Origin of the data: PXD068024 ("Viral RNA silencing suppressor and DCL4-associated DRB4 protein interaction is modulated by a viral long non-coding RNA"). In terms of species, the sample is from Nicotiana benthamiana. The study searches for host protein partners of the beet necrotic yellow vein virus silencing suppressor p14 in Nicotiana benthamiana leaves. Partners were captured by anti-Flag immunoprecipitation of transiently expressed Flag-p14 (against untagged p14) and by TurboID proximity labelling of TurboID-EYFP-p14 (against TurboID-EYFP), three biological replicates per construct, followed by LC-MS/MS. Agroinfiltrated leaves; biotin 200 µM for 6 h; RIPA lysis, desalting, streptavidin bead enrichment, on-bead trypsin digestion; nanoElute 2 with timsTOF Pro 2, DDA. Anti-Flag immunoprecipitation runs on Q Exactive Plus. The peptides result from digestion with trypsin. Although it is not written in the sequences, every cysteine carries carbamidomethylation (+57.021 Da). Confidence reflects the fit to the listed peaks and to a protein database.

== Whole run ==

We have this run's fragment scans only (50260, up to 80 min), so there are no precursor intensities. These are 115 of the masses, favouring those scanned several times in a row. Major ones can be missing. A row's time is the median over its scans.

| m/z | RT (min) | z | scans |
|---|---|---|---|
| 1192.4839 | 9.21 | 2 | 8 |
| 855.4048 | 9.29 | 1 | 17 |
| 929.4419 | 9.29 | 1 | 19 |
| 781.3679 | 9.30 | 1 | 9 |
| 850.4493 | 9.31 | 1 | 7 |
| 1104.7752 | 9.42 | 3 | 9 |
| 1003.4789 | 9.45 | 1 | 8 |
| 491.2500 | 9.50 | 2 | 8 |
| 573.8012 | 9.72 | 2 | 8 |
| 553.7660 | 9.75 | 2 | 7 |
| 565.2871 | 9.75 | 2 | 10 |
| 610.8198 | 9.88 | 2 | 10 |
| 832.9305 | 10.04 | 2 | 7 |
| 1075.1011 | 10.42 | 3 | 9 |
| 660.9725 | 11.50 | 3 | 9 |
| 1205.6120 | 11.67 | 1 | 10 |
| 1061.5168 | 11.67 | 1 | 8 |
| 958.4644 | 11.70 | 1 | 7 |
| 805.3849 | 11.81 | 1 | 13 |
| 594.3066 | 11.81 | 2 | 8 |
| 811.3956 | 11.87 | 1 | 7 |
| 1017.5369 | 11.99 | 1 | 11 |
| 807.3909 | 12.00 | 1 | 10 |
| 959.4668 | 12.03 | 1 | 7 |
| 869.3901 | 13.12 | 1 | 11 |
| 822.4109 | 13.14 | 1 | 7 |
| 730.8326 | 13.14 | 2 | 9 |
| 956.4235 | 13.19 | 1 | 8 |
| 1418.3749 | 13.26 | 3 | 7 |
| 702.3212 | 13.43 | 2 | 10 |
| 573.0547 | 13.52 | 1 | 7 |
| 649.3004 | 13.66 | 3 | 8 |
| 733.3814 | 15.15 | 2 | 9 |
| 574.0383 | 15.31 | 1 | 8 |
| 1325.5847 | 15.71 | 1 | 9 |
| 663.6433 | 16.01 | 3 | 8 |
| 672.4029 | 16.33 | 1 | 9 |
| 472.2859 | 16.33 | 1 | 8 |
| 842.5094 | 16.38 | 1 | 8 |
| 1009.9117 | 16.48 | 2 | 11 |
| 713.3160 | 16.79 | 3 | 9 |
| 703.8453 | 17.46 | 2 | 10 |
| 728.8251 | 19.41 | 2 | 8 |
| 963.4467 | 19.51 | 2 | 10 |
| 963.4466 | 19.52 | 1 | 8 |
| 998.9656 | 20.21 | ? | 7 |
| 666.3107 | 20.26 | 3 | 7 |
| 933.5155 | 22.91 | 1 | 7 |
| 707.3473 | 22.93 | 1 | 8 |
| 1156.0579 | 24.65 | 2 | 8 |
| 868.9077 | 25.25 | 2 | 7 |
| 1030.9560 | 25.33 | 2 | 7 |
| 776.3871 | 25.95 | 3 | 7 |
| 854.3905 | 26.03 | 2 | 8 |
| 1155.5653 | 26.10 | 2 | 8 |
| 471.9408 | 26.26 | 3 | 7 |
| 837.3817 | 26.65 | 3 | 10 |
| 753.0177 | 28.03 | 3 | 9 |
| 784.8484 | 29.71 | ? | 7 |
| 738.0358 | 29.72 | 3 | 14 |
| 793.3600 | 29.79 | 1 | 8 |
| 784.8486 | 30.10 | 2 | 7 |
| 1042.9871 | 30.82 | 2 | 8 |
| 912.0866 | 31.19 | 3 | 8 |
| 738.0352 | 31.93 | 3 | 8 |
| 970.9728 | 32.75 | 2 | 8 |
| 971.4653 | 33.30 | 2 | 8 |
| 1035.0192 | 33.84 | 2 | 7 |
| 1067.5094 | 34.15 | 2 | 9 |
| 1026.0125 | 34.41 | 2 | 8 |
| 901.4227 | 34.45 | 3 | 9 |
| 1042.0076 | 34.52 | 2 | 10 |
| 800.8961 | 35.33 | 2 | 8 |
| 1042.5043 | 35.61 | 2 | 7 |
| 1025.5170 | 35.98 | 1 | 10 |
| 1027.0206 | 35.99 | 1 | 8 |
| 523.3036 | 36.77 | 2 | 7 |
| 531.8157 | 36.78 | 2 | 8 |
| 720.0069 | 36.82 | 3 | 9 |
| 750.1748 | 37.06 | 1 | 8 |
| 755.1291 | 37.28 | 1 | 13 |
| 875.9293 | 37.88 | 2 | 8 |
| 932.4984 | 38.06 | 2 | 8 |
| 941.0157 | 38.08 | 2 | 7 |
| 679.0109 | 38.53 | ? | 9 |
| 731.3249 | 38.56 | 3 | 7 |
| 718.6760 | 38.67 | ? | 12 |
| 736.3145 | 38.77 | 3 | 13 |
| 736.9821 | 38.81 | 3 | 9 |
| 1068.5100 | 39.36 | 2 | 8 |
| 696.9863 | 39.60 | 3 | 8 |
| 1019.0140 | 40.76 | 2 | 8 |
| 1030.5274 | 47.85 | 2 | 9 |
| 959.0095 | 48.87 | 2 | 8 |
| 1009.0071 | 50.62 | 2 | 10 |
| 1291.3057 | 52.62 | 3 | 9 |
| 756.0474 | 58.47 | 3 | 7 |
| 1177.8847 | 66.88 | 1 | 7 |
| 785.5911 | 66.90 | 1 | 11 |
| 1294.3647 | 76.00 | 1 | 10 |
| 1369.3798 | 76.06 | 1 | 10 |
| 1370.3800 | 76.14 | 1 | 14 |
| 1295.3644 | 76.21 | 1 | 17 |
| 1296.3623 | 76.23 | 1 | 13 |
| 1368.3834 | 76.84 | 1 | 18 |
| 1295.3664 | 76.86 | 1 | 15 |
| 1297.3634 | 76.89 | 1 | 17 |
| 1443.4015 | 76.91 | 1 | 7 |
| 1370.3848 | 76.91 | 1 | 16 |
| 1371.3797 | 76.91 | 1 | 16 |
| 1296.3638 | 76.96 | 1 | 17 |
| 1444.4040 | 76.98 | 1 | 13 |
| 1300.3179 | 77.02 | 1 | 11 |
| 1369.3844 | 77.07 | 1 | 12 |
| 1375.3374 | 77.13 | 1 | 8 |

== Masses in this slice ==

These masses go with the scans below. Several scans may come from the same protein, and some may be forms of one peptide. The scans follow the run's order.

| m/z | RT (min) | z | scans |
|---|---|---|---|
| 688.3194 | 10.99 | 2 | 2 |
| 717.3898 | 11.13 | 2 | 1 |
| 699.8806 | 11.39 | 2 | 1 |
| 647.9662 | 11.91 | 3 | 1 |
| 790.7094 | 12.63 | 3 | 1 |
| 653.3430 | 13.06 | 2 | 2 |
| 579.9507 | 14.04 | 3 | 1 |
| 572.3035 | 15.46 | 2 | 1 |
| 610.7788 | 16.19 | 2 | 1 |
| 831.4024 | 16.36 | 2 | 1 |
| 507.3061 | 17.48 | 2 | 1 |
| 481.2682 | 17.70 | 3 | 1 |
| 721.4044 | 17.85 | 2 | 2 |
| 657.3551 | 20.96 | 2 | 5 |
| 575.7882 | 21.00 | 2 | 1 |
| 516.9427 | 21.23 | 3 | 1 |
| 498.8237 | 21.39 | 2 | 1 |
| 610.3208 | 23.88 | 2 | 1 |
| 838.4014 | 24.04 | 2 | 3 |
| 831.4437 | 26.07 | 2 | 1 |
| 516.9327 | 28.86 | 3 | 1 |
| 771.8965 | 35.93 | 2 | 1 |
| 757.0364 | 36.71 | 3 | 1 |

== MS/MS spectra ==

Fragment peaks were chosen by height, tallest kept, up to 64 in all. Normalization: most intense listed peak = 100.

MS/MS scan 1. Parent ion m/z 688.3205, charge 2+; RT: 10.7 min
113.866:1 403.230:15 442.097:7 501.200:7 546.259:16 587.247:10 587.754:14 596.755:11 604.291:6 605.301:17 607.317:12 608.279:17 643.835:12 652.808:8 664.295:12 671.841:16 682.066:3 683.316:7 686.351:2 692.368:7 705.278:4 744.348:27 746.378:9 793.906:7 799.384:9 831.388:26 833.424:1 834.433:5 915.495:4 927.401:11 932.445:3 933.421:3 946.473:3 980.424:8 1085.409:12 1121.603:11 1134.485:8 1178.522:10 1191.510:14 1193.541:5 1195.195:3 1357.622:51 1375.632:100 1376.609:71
Fragment matches: 403.230 (y3) | 587.247 (y11-H2O++) | 587.754 (y11-NH3++) | 652.808 (y12++) | 744.348 (y6) | 831.388 (y7) | 932.445 (y8) | 1134.485 (y10) | 1191.510 (y11) | 1375.632 (precursor)
Match: ALGSDTSPDEVER, near certain
Source protein: Calcium-binding allergen Ole e 8-like (LOC104231002, A0A1U7X6X3, Nicotiana sylvestris)

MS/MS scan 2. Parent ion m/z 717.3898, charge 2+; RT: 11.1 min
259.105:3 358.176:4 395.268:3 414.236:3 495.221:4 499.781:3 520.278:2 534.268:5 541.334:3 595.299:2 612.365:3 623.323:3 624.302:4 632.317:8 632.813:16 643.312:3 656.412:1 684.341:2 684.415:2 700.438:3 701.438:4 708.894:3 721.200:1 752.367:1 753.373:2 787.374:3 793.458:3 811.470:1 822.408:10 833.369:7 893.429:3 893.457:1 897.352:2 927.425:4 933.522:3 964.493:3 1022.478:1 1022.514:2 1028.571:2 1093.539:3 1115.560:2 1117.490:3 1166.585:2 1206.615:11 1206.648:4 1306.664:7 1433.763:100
Fragment matches: 395.268 (b4-NH3) | 541.334 (b5) | 595.299 (y11-NH3++) | 612.365 (b6) | 623.323 (y5) | 793.458 (b8-H2O) | 811.470 (b8) | 822.408 (y7) | 893.457 (y8) | 1022.478 (y9) | 1093.539 (y10) | 1206.615 (y11)
Match: KVLAEAAQSQFNK, near certain
Source protein: Skin secretory protein xP2 (LOC104231816, A0A1U7X8B6, Nicotiana sylvestris)

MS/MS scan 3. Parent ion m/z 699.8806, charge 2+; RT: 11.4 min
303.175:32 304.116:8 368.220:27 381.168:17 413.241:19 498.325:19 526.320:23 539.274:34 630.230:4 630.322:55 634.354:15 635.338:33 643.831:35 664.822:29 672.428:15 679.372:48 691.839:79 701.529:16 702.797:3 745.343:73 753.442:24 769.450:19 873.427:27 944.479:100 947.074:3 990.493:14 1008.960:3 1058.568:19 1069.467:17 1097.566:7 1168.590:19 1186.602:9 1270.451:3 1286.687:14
Fragment matches: 303.175 (y2) | 498.325 (a5) | 526.320 (b5) | 630.322 (y5) | 745.343 (y6) | 769.450 (b7) | 873.427 (y7) | 944.479 (y8) | 1168.590 (y10-H2O) | 1186.602 (y10)
Match: IVEIAKDPTEQR, near certain
Source protein: beta-galactosidase (LOC107783362, A0A1S3Z5S0, Nicotiana tabacum)

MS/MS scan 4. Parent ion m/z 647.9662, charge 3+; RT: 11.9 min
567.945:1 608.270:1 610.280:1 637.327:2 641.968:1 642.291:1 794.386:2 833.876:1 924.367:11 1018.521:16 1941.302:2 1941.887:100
Fragment matches: 608.270 (b5) | 610.280 (y16+++) | 641.968 (precursor-H2O+++) | 642.291 (precursor-NH3+++) | 833.876 (b15++) | 924.367 (b8) | 1018.521 (y9) | 1941.887 (precursor)
Match: (+42.01)-AEHVENSDPKGESLMEK, toss-up
Source protein: Reticulon-like protein (LOC104218233, A0A1U7VFY0, Nicotiana sylvestris), if the peptide is right

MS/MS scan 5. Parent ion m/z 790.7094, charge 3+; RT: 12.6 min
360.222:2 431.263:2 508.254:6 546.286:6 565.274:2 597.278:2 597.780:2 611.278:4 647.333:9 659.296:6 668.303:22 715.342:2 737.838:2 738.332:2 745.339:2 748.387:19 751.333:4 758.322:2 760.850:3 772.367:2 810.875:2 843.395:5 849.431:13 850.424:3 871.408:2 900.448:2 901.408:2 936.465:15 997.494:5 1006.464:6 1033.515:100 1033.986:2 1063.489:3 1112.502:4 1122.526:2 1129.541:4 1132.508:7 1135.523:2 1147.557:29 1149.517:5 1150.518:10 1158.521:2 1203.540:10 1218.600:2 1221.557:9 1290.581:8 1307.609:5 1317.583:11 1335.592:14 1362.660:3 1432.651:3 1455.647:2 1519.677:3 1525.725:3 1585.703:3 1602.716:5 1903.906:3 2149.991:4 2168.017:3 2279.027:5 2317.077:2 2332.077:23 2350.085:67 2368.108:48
Fragment matches: 360.222 (y4) | 431.263 (y5) | 508.254 (y11-H2O++) | 546.286 (y6) | 565.274 (y12-H2O++) | 647.333 (y7) | 715.342 (b6) | 748.387 (y8) | 760.850 (b14++) | 849.431 (y9) | 936.465 (y10) | 1033.515 (y11) | 1129.541 (y12-H2O) | 1147.557 (y12) | 1149.517 (y22++) | 1218.600 (y13) | 1362.660 (y15) | 1525.725 (y16)
Match: AETYLHEYGSANPSTTTDAAAAK via the M+1 peak, near certain
Source protein: Skin secretory protein xP2 (LOC104231816, A0A1U7X8B6, Nicotiana sylvestris)

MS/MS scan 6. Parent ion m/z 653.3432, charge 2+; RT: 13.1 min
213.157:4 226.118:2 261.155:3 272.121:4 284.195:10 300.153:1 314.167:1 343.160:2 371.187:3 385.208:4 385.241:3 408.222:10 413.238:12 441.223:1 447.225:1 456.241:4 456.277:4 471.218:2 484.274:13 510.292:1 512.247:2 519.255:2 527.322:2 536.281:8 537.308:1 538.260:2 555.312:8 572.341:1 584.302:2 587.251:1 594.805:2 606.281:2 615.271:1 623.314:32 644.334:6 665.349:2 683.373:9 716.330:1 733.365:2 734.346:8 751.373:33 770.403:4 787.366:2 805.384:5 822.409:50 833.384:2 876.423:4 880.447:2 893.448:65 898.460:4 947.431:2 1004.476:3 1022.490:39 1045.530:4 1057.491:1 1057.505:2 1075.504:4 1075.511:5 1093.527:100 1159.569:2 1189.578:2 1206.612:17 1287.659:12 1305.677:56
Against scan 2, the neutral mass is about 128.09 Da lighter. Shared peaks include that scan's y5, y7, y8, y9, y10 and y11. Shifted by that mass: scan 2's b5 to 413.238 (b4 here), b6 to 484.274 (b5 here), b8 to 683.373 (b7 here).
Fragment matches: 213.157 (b2) | 261.155 (y2) | 272.121 (internal AEA) | 284.195 (b3) | 343.160 (internal AEAA) | 385.208 (internal LAEA) | 385.241 (a4) | 408.222 (y3) | 413.238 (b4) | 447.225 (y8++) | 456.277 (a5) | 484.274 (b5) | 519.255 (y4-NH3) | 536.281 (y4) | 537.308 (b6-H2O) | 538.260 (y10-H2O++) | 555.312 (b6) | 594.805 (y11-H2O++) | 606.281 (y5-NH3) | 623.314 (y5) | 644.334 (precursor-H2O++) | 665.349 (b7-H2O) | 683.373 (b7) | 733.365 (y6-H2O) | 734.346 (y6-NH3) | 751.373 (y6) | 770.403 (b8) | 805.384 (y7-NH3) | 822.409 (y7) | 876.423 (y8-NH3) | 880.447 (b9-H2O) | 893.448 (y8) | 898.460 (b9) | 1004.476 (y9-H2O) | 1022.490 (y9) | 1045.530 (b10) | 1075.511 (y10-H2O) | 1093.527 (y10) | 1159.569 (b11) | 1189.578 (y11-NH3) | 1206.612 (y11) | 1305.677 (precursor)
Match: VLAEAAQSQFNK, near certain
Source protein: Skin secretory protein xP2 (LOC104231816, A0A1U7X8B6, Nicotiana sylvestris)

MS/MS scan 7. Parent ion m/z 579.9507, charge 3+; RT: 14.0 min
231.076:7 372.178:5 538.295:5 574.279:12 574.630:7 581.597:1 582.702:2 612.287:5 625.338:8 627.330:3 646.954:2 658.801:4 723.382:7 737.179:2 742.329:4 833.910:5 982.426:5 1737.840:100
Fragment matches: 538.295 (y4) | 574.279 (precursor-NH3+++) | 625.338 (y5) | 742.329 (b7) | 833.910 (y16++) | 982.426 (b11-H2O) | 1737.840 (precursor)
Match: APTDNDKGGGSLSYLSR, very likely
Source protein: beta-galactosidase (LOC107783362, A0A1S3Z5S0, Nicotiana tabacum)

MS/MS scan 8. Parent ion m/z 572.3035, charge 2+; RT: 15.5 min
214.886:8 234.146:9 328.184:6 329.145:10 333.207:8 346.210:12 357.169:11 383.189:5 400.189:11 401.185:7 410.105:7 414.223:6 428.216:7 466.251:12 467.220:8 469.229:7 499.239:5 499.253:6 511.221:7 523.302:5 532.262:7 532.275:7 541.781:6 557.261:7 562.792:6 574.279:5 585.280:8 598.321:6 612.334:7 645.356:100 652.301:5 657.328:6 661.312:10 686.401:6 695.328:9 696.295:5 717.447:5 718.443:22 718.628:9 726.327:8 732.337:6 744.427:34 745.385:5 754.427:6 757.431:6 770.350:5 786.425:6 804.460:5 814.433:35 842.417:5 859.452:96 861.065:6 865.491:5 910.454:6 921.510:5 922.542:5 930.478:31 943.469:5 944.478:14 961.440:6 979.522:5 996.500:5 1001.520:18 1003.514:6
Fragment matches: 329.145 (internal AAAD) | 346.210 (y3) | 400.189 (b5) | 499.253 (b6) | 532.275 (y5) | 612.334 (b7) | 645.356 (y6) | 744.427 (y7) | 842.417 (y8-NH3) | 859.452 (y8) | 930.478 (y9) | 1001.520 (y10)
Match: AAAADVLDAAQK, near certain
Source protein: Skin secretory protein xP2 (LOC104231816, A0A1U7X8B6, Nicotiana sylvestris)

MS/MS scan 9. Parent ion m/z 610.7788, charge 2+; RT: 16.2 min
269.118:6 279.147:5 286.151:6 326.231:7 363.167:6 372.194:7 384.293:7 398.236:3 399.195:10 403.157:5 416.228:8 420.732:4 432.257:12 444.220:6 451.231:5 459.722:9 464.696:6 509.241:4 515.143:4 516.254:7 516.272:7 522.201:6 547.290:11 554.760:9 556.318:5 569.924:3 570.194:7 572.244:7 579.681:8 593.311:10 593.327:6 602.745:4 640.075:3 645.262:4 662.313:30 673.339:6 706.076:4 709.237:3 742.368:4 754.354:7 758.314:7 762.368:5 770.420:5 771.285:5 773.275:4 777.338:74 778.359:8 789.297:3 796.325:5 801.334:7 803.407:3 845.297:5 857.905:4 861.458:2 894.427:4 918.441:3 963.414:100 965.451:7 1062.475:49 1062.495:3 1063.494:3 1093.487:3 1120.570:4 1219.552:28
Fragment matches: 416.228 (a4) | 432.257 (y4) | 444.220 (b4) | 547.290 (y5) | 662.313 (y6) | 771.285 (b7-H2O) | 777.338 (y7) | 789.297 (b7) | 963.414 (y8) | 1062.495 (y9) | 1063.494 (y9 iso1)
Match: SAVWDDDAVSR, near certain
Source protein: beta-galactosidase (LOC107783362, A0A1S3Z5S0, Nicotiana tabacum)

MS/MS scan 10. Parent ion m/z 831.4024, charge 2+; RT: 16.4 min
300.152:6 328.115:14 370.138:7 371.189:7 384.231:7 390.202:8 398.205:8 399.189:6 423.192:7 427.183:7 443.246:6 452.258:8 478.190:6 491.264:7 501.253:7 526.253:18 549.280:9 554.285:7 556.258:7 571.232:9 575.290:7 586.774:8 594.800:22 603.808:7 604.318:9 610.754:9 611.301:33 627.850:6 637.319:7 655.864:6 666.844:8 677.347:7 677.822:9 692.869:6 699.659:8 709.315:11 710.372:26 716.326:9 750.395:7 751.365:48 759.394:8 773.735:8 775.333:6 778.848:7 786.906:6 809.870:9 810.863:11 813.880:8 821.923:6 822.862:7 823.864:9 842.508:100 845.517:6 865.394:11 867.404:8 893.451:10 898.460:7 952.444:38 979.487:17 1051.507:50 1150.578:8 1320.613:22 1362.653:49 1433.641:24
Fragment matches: 300.152 (b3) | 328.115 (internal DPD) | 398.205 (internal VSNP) | 427.183 (internal DPDV) | 526.253 (y9++) | 611.301 (b6) | 710.372 (b7) | 751.365 (y6) | 865.394 (y7) | 893.451 (b9-H2O) | 952.444 (y8) | 1051.507 (y9) | 1150.578 (y10) | 1362.653 (y12)
Match: LADPDVVSNPSEYQK, very likely
Source protein: Peptide chain release factor 1-like, mitochondrial (LOC104225606, A0A1U7WES7, Nicotiana sylvestris)

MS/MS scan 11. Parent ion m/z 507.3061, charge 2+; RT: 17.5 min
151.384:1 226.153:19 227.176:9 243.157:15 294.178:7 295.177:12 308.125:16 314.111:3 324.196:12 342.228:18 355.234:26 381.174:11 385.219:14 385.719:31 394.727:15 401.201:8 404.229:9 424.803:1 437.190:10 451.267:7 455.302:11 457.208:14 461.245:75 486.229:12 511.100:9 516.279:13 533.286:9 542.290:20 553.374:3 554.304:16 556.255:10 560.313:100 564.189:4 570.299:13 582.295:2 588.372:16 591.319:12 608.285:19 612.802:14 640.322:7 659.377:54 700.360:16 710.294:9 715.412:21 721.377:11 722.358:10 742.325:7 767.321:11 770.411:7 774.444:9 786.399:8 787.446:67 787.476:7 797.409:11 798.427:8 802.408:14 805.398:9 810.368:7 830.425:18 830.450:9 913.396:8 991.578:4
Fragment matches: 227.176 (b2) | 355.234 (b3) | 385.219 (y8-H2O++) | 385.719 (y8-NH3++) | 404.229 (y4) | 461.245 (y5) | 553.374 (b5) | 560.313 (y6) | 659.377 (y7) | 770.411 (y8-NH3) | 787.446 (y8)
Match: LLQVVGGTAR, near certain
Source protein: Uncharacterized protein LOC104217480 isoform X1 (LOC104217480, A0A1U7VI86, Nicotiana sylvestris)

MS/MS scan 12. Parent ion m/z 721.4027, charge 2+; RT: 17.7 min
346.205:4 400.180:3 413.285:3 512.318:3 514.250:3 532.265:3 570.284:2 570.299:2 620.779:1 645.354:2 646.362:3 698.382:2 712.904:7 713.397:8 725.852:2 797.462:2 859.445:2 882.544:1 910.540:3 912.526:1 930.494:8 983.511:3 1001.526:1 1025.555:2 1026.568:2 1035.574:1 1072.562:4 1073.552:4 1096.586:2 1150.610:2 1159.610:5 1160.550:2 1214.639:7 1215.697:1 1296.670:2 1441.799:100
Compared with scan 8, the neutral mass is about 298.20 Da heavier. The peaks in common include that scan's y3, y5, y6, y8, y9 and y10. Moved by the same mass: scan 8's b5 to 698.382 (b8 here), b6 to 797.462 (b9 here), b7 to 910.540 (b10 here).
Fragment matches: 346.205 (y3) | 512.318 (b6) | 532.265 (y5) | 645.354 (y6) | 698.382 (b8) | 712.904 (precursor-NH3++) | 797.462 (b9) | 859.445 (y8) | 882.544 (a10) | 910.540 (b10) | 930.494 (y9) | 983.511 (y10-H2O) | 1001.526 (y10) | 1025.555 (b11) | 1072.562 (y11) | 1096.586 (b12) | 1150.610 (b13-NH3) | 1214.639 (y13) | 1296.670 (y14-NH3) | 1441.799 (precursor)
Match: KVAAAAADVLDAAQK, near certain
Source protein: Skin secretory protein xP2 (LOC104231816, A0A1U7X8B6, Nicotiana sylvestris)

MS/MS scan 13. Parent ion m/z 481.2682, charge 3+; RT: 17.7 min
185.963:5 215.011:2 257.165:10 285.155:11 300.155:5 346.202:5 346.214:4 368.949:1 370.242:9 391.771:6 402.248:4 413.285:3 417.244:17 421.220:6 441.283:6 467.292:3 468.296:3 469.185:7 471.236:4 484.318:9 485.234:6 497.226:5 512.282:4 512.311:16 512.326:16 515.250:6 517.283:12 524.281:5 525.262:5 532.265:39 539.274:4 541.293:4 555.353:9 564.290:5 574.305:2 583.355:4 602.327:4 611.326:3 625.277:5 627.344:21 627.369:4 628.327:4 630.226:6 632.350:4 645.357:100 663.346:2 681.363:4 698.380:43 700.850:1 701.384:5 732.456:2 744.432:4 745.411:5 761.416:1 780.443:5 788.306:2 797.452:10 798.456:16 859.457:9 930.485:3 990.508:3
The same neutral mass as scan 12, at another charge and at about the same time. Shared peaks include that scan's b6, b8, b9, y3, y5, y6, y8 and y9.
Fragment matches: 285.155 (internal AAAA) | 300.155 (internal LDA) | 346.214 (y3) | 370.242 (b4) | 413.285 (a5) | 417.244 (y4) | 421.220 (y8-H2O++) | 441.283 (b5) | 512.326 (b6) | 515.250 (y5-NH3) | 532.265 (y5) | 583.355 (b7) | 627.344 (y6-H2O) | 628.327 (y6-NH3) | 645.357 (y6) | 681.363 (b8-NH3) | 698.380 (b8) | 744.432 (y7) | 797.452 (b9) | 859.457 (y8) | 930.485 (y9)
Match: KVAAAAADVLDAAQK, near certain
Source protein: Skin secretory protein xP2 (LOC104231816, A0A1U7X8B6, Nicotiana sylvestris)

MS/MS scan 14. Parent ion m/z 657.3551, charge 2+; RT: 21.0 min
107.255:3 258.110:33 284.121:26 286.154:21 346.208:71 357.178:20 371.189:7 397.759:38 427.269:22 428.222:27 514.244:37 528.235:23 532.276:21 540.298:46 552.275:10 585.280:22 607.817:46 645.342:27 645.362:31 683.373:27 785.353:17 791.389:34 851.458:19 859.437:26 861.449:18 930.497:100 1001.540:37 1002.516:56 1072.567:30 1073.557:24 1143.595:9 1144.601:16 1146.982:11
Against scan 13, the neutral mass is about 128.09 Da lighter. Recurring here: that scan's y3, y5, y6, y8 and y9.
Fragment matches: 258.110 (internal AAD) | 346.208 (y3) | 357.178 (internal AADV) | 532.276 (y5) | 552.275 (b7-H2O) | 607.817 (y13++) | 645.362 (y6) | 859.437 (y8) | 930.497 (y9) | 1001.540 (y10) | 1072.567 (y11) | 1143.595 (y12)
Match: VAAAAADVLDAAQK, near certain
Source protein: Skin secretory protein xP2 (LOC104231816, A0A1U7X8B6, Nicotiana sylvestris)

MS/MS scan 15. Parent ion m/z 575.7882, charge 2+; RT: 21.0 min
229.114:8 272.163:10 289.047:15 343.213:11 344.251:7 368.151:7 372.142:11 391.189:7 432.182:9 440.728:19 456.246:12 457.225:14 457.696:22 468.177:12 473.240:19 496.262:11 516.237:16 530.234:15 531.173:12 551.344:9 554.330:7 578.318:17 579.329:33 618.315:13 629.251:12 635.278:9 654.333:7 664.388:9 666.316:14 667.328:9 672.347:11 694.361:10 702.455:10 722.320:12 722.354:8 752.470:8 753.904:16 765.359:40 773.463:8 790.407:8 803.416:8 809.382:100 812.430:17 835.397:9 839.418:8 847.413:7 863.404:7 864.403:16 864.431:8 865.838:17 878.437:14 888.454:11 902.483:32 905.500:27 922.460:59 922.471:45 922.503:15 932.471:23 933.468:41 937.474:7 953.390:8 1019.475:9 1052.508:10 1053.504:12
Fragment matches: 229.114 (b2) | 457.225 (b4) | 579.329 (y4) | 667.328 (b6-H2O) | 694.361 (y5) | 809.382 (y6) | 922.460 (y7)
Match: VEIDDLYQR, very likely
Source protein: Long-chain-fatty-acid--CoA ligase (LOC104224714, A0A1U7WKC9, Nicotiana sylvestris)

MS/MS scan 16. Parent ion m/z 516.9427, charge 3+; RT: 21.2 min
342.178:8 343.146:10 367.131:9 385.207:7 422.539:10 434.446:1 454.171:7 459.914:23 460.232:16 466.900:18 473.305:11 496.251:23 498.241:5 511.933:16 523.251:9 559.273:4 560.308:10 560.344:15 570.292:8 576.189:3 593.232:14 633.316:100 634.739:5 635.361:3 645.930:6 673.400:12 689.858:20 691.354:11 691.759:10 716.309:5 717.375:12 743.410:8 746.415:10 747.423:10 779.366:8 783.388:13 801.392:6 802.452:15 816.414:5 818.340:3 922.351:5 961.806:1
Fragment matches: 385.207 (internal ELAA) | 593.232 (internal PDNHE) | 633.316 (y12++) | 673.400 (y7) | 689.858 (y13++)
Match: GLLPDNHELAATAAR, very likely
Source protein: 2-hydroxyacyl-CoA lyase (LOC104211662, A0A1U7V9V6, Nicotiana sylvestris)

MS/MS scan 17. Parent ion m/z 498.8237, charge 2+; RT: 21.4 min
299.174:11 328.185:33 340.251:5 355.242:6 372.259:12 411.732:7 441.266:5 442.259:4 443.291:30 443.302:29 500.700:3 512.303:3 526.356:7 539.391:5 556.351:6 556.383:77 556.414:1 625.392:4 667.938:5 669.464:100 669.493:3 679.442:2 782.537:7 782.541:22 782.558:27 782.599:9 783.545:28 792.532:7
Fragment matches: 328.185 (b3) | 372.259 (y3) | 441.266 (b4) | 443.302 (y4) | 556.383 (y5) | 625.392 (b6) | 669.464 (y6) | 782.558 (y7)
Match: DVLLLAKPK, near certain
Source protein: beta-galactosidase (LOC107783362, A0A1S3Z5S0, Nicotiana tabacum)

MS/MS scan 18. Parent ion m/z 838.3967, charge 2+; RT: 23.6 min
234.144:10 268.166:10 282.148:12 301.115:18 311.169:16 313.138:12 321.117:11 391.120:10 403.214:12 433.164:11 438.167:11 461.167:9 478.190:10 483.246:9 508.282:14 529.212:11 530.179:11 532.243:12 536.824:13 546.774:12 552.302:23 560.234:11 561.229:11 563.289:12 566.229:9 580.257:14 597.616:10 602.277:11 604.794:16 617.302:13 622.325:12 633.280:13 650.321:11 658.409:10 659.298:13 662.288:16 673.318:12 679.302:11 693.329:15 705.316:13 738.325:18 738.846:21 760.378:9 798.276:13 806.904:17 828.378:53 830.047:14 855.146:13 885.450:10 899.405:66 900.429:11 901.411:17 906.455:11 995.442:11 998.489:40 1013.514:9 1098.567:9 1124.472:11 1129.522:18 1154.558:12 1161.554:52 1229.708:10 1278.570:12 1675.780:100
Fragment matches: 311.169 (b3-H2O) | 478.190 (internal QGEY) | 552.302 (y4) | 738.325 (y12++) | 828.378 (y6) | 899.405 (y7) | 995.442 (b9) | 998.489 (y8) | 1124.472 (b10) | 1161.554 (y9) | 1675.780 (precursor)
Match: LSQGEYVAM(+15.99)EYLEK, near certain
Source protein: Long-chain-fatty-acid--CoA ligase (LOC104224714, A0A1U7WKC9, Nicotiana sylvestris)

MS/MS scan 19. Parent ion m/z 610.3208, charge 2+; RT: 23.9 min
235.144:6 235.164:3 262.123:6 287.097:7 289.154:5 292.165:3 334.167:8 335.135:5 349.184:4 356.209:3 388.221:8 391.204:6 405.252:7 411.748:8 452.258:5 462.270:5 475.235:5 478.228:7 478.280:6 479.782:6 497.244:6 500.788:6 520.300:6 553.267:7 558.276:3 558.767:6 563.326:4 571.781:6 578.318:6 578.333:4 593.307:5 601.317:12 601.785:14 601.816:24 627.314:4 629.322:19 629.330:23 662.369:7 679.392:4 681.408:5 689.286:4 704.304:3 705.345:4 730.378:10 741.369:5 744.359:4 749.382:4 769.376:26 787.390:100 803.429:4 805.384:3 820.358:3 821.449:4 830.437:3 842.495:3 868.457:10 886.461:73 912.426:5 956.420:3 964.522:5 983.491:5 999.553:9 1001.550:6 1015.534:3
Fragment matches: 601.317 (precursor-H2O++) | 601.816 (precursor-NH3++) | 629.322 (y5) | 730.378 (y6) | 769.376 (y7-H2O) | 787.390 (y7) | 868.457 (y8-H2O) | 886.461 (y8) | 999.553 (y9)
Match: GYLVGTPDELR, near certain
Source protein: 2-hydroxyacyl-CoA lyase (LOC104211662, A0A1U7V9V6, Nicotiana sylvestris)

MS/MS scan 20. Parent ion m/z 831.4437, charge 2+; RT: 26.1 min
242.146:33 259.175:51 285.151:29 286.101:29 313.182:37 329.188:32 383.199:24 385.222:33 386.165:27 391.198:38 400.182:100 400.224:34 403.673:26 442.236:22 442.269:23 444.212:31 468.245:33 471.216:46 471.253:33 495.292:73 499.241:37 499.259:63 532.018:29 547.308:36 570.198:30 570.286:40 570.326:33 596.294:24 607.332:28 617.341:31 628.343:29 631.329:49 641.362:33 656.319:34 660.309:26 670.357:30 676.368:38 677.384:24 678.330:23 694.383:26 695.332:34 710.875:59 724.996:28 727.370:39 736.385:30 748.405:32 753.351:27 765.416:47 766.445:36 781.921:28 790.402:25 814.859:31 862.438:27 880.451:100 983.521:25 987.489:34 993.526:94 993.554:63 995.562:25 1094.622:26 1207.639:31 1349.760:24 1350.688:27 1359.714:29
Compared with scan 14, the neutral mass is about 348.18 Da heavier. Shifted by that mass, divided by the ion's charge: that scan's y3 to 694.383 (y6 here), y5 to 880.451 (y8 here), y6 to 993.526 (y9 here), y8 to 1207.639 (y11 here), y13++ to 781.921 (y16++ here).
Fragment matches: 242.146 (b3) | 313.182 (b4) | 386.165 (internal DAAQ) | 495.292 (y4) | 570.286 (b7) | 631.329 (y12-NH3++) | 694.383 (y6) | 710.875 (y14++) | 748.405 (y7-NH3) | 765.416 (y7) | 781.921 (y16++) | 862.438 (y8-H2O) | 880.451 (y8) | 993.526 (y9) | 1207.639 (y11)
Match: VAAAAADVLDAAQKYGK, near certain
Source protein: Skin secretory protein xP2 (LOC104231816, A0A1U7X8B6, Nicotiana sylvestris)

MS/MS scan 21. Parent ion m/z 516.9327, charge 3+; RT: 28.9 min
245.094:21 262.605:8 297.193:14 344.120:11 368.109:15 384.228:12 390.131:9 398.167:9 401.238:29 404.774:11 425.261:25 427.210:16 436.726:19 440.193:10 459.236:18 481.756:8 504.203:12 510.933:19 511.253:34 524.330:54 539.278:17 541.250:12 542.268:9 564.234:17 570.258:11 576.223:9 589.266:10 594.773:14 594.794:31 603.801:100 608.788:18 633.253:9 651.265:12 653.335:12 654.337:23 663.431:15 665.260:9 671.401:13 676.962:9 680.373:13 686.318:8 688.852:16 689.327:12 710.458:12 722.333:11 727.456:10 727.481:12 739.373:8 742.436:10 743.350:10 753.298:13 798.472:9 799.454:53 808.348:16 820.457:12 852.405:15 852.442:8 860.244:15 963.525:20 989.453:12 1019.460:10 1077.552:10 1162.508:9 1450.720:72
Fragment matches: 425.261 (y3) | 481.756 (y8++) | 510.933 (precursor-H2O+++) | 511.253 (precursor-NH3+++) | 524.330 (y4) | 539.278 (y9++) | 594.794 (y10-H2O++) | 603.801 (y10++) | 653.335 (y11++) | 671.401 (y5) | 742.436 (y6) | 799.454 (y7) | 1077.552 (y9)
Match: VGSVEDYGAFVHLR, near certain
Source protein: 30S ribosomal protein S1, chloroplastic (LOC104214129, A0A1U7V6P7, Nicotiana sylvestris)

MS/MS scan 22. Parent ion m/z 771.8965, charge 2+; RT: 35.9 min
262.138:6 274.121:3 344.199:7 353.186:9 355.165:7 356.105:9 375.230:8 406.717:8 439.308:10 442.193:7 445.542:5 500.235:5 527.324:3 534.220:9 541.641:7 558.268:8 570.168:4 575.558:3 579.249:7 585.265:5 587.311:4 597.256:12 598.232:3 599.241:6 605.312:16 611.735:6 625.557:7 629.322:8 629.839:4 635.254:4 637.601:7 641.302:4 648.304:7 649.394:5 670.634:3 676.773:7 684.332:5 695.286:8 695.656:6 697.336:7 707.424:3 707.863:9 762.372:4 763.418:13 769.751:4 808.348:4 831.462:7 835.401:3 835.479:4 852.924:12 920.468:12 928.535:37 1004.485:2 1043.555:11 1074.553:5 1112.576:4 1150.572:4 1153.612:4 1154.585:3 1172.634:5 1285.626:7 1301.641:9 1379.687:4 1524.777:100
Fragment matches: 262.138 (y2) | 353.186 (b3-H2O) | 375.230 (y3) | 500.235 (b4) | 587.311 (y5-H2O) | 597.256 (b5-H2O) | 598.232 (b5-NH3) | 605.312 (y5) | 695.286 (b6-NH3) | 707.863 (y12++) | 920.468 (b8-H2O) | 928.535 (y8) | 1043.555 (y9) | 1150.572 (b10-H2O) | 1154.585 (y10-H2O) | 1301.641 (y11)
Match: QLEEDPLLETLDK, near certain
Source protein: 30S ribosomal protein S1, chloroplastic (LOC104214129, A0A1U7V6P7, Nicotiana sylvestris)

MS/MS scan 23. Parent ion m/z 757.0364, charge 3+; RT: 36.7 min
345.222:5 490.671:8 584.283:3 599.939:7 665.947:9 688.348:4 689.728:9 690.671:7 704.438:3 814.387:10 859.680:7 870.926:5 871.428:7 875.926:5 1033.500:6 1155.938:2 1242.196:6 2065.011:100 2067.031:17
Fragment matches: no assignments
Match: no confident match

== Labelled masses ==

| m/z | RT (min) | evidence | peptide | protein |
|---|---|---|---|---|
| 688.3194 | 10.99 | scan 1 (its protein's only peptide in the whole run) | ALGSDTSPDEVER | Calcium-binding allergen Ole e 8-like (A0A1U7X6X3) (rests on one peptide) |
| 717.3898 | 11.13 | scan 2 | KVLAEAAQSQFNK | Skin secretory protein xP2 (A0A1U7X8B6) |
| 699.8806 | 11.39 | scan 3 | IVEIAKDPTEQR | beta-galactosidase (A0A1S3Z5S0) |
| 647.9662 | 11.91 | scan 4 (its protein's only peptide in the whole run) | (+42.01)-AEHVENSDPKGESLMEK (uncertain) | Reticulon-like protein (A0A1U7VFY0), if the peptide is right (rests on one peptide) |
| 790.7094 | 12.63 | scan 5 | AETYLHEYGSANPSTTTDAAAAK via the M+1 peak | Skin secretory protein xP2 (A0A1U7X8B6) |
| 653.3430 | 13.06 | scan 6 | VLAEAAQSQFNK | Skin secretory protein xP2 (A0A1U7X8B6) |
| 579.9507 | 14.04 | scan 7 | APTDNDKGGGSLSYLSR | beta-galactosidase (A0A1S3Z5S0) |
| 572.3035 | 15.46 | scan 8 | AAAADVLDAAQK | Skin secretory protein xP2 (A0A1U7X8B6) |
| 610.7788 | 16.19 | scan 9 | SAVWDDDAVSR | beta-galactosidase (A0A1S3Z5S0) |
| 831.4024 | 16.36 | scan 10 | LADPDVVSNPSEYQK | Peptide chain release factor 1-like, mitochondrial (A0A1U7WES7) |
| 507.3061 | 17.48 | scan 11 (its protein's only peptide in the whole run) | LLQVVGGTAR | Uncharacterized protein LOC104217480 isoform X1 (A0A1U7VI86) (rests on one peptide) |
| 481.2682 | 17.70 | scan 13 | KVAAAAADVLDAAQK | Skin secretory protein xP2 (A0A1U7X8B6) |
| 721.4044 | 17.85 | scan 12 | KVAAAAADVLDAAQK | Skin secretory protein xP2 (A0A1U7X8B6) |
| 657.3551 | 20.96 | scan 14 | VAAAAADVLDAAQK | Skin secretory protein xP2 (A0A1U7X8B6) |
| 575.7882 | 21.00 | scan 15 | VEIDDLYQR | Long-chain-fatty-acid--CoA ligase (A0A1U7WKC9) |
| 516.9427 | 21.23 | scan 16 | GLLPDNHELAATAAR | 2-hydroxyacyl-CoA lyase (A0A1U7V9V6) |
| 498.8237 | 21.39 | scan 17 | DVLLLAKPK | beta-galactosidase (A0A1S3Z5S0) |
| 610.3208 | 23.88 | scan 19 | GYLVGTPDELR | 2-hydroxyacyl-CoA lyase (A0A1U7V9V6) |
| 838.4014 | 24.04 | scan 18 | LSQGEYVAM(+15.99)EYLEK | Long-chain-fatty-acid--CoA ligase (A0A1U7WKC9) |
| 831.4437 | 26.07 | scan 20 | VAAAAADVLDAAQKYGK | Skin secretory protein xP2 (A0A1U7X8B6) |
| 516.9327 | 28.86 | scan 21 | VGSVEDYGAFVHLR | 30S ribosomal protein S1, chloroplastic (A0A1U7V6P7) |
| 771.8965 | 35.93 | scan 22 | QLEEDPLLETLDK | 30S ribosomal protein S1, chloroplastic (A0A1U7V6P7) |
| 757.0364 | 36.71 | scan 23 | unassigned | - |

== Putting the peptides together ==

- Scans 2, 5, 6, 8, 12, 13, 14 and 20: 7 peptides of Skin secretory protein xP2 (LOC104231816, A0A1U7X8B6, Nicotiana sylvestris). These scans cover residues 37-49, 58-75 and 89-111 of its 233 residues.
- Scans 3, 7, 9 and 17: 4 peptides of beta-galactosidase (LOC107783362, A0A1S3Z5S0, Nicotiana tabacum). These scans cover residues 62-72, 252-260, 566-577 and 842-858 of its 1111 residues.
- Scans 15 and 18: 2 peptides of Long-chain-fatty-acid--CoA ligase (LOC104224714, A0A1U7WKC9, Nicotiana sylvestris). These scans cover residues 523-536 and 648-656 of its 663 residues.
- Scans 16 and 19: 2 peptides of 2-hydroxyacyl-CoA lyase (LOC104211662, A0A1U7V9V6, Nicotiana sylvestris). These scans cover residues 238-252 and 511-521 of its 555 residues.
- Scans 21 and 22: 2 peptides of 30S ribosomal protein S1, chloroplastic (LOC104214129, A0A1U7V6P7, Nicotiana sylvestris). These scans cover residues 111-124 and 179-191 of its 300 residues.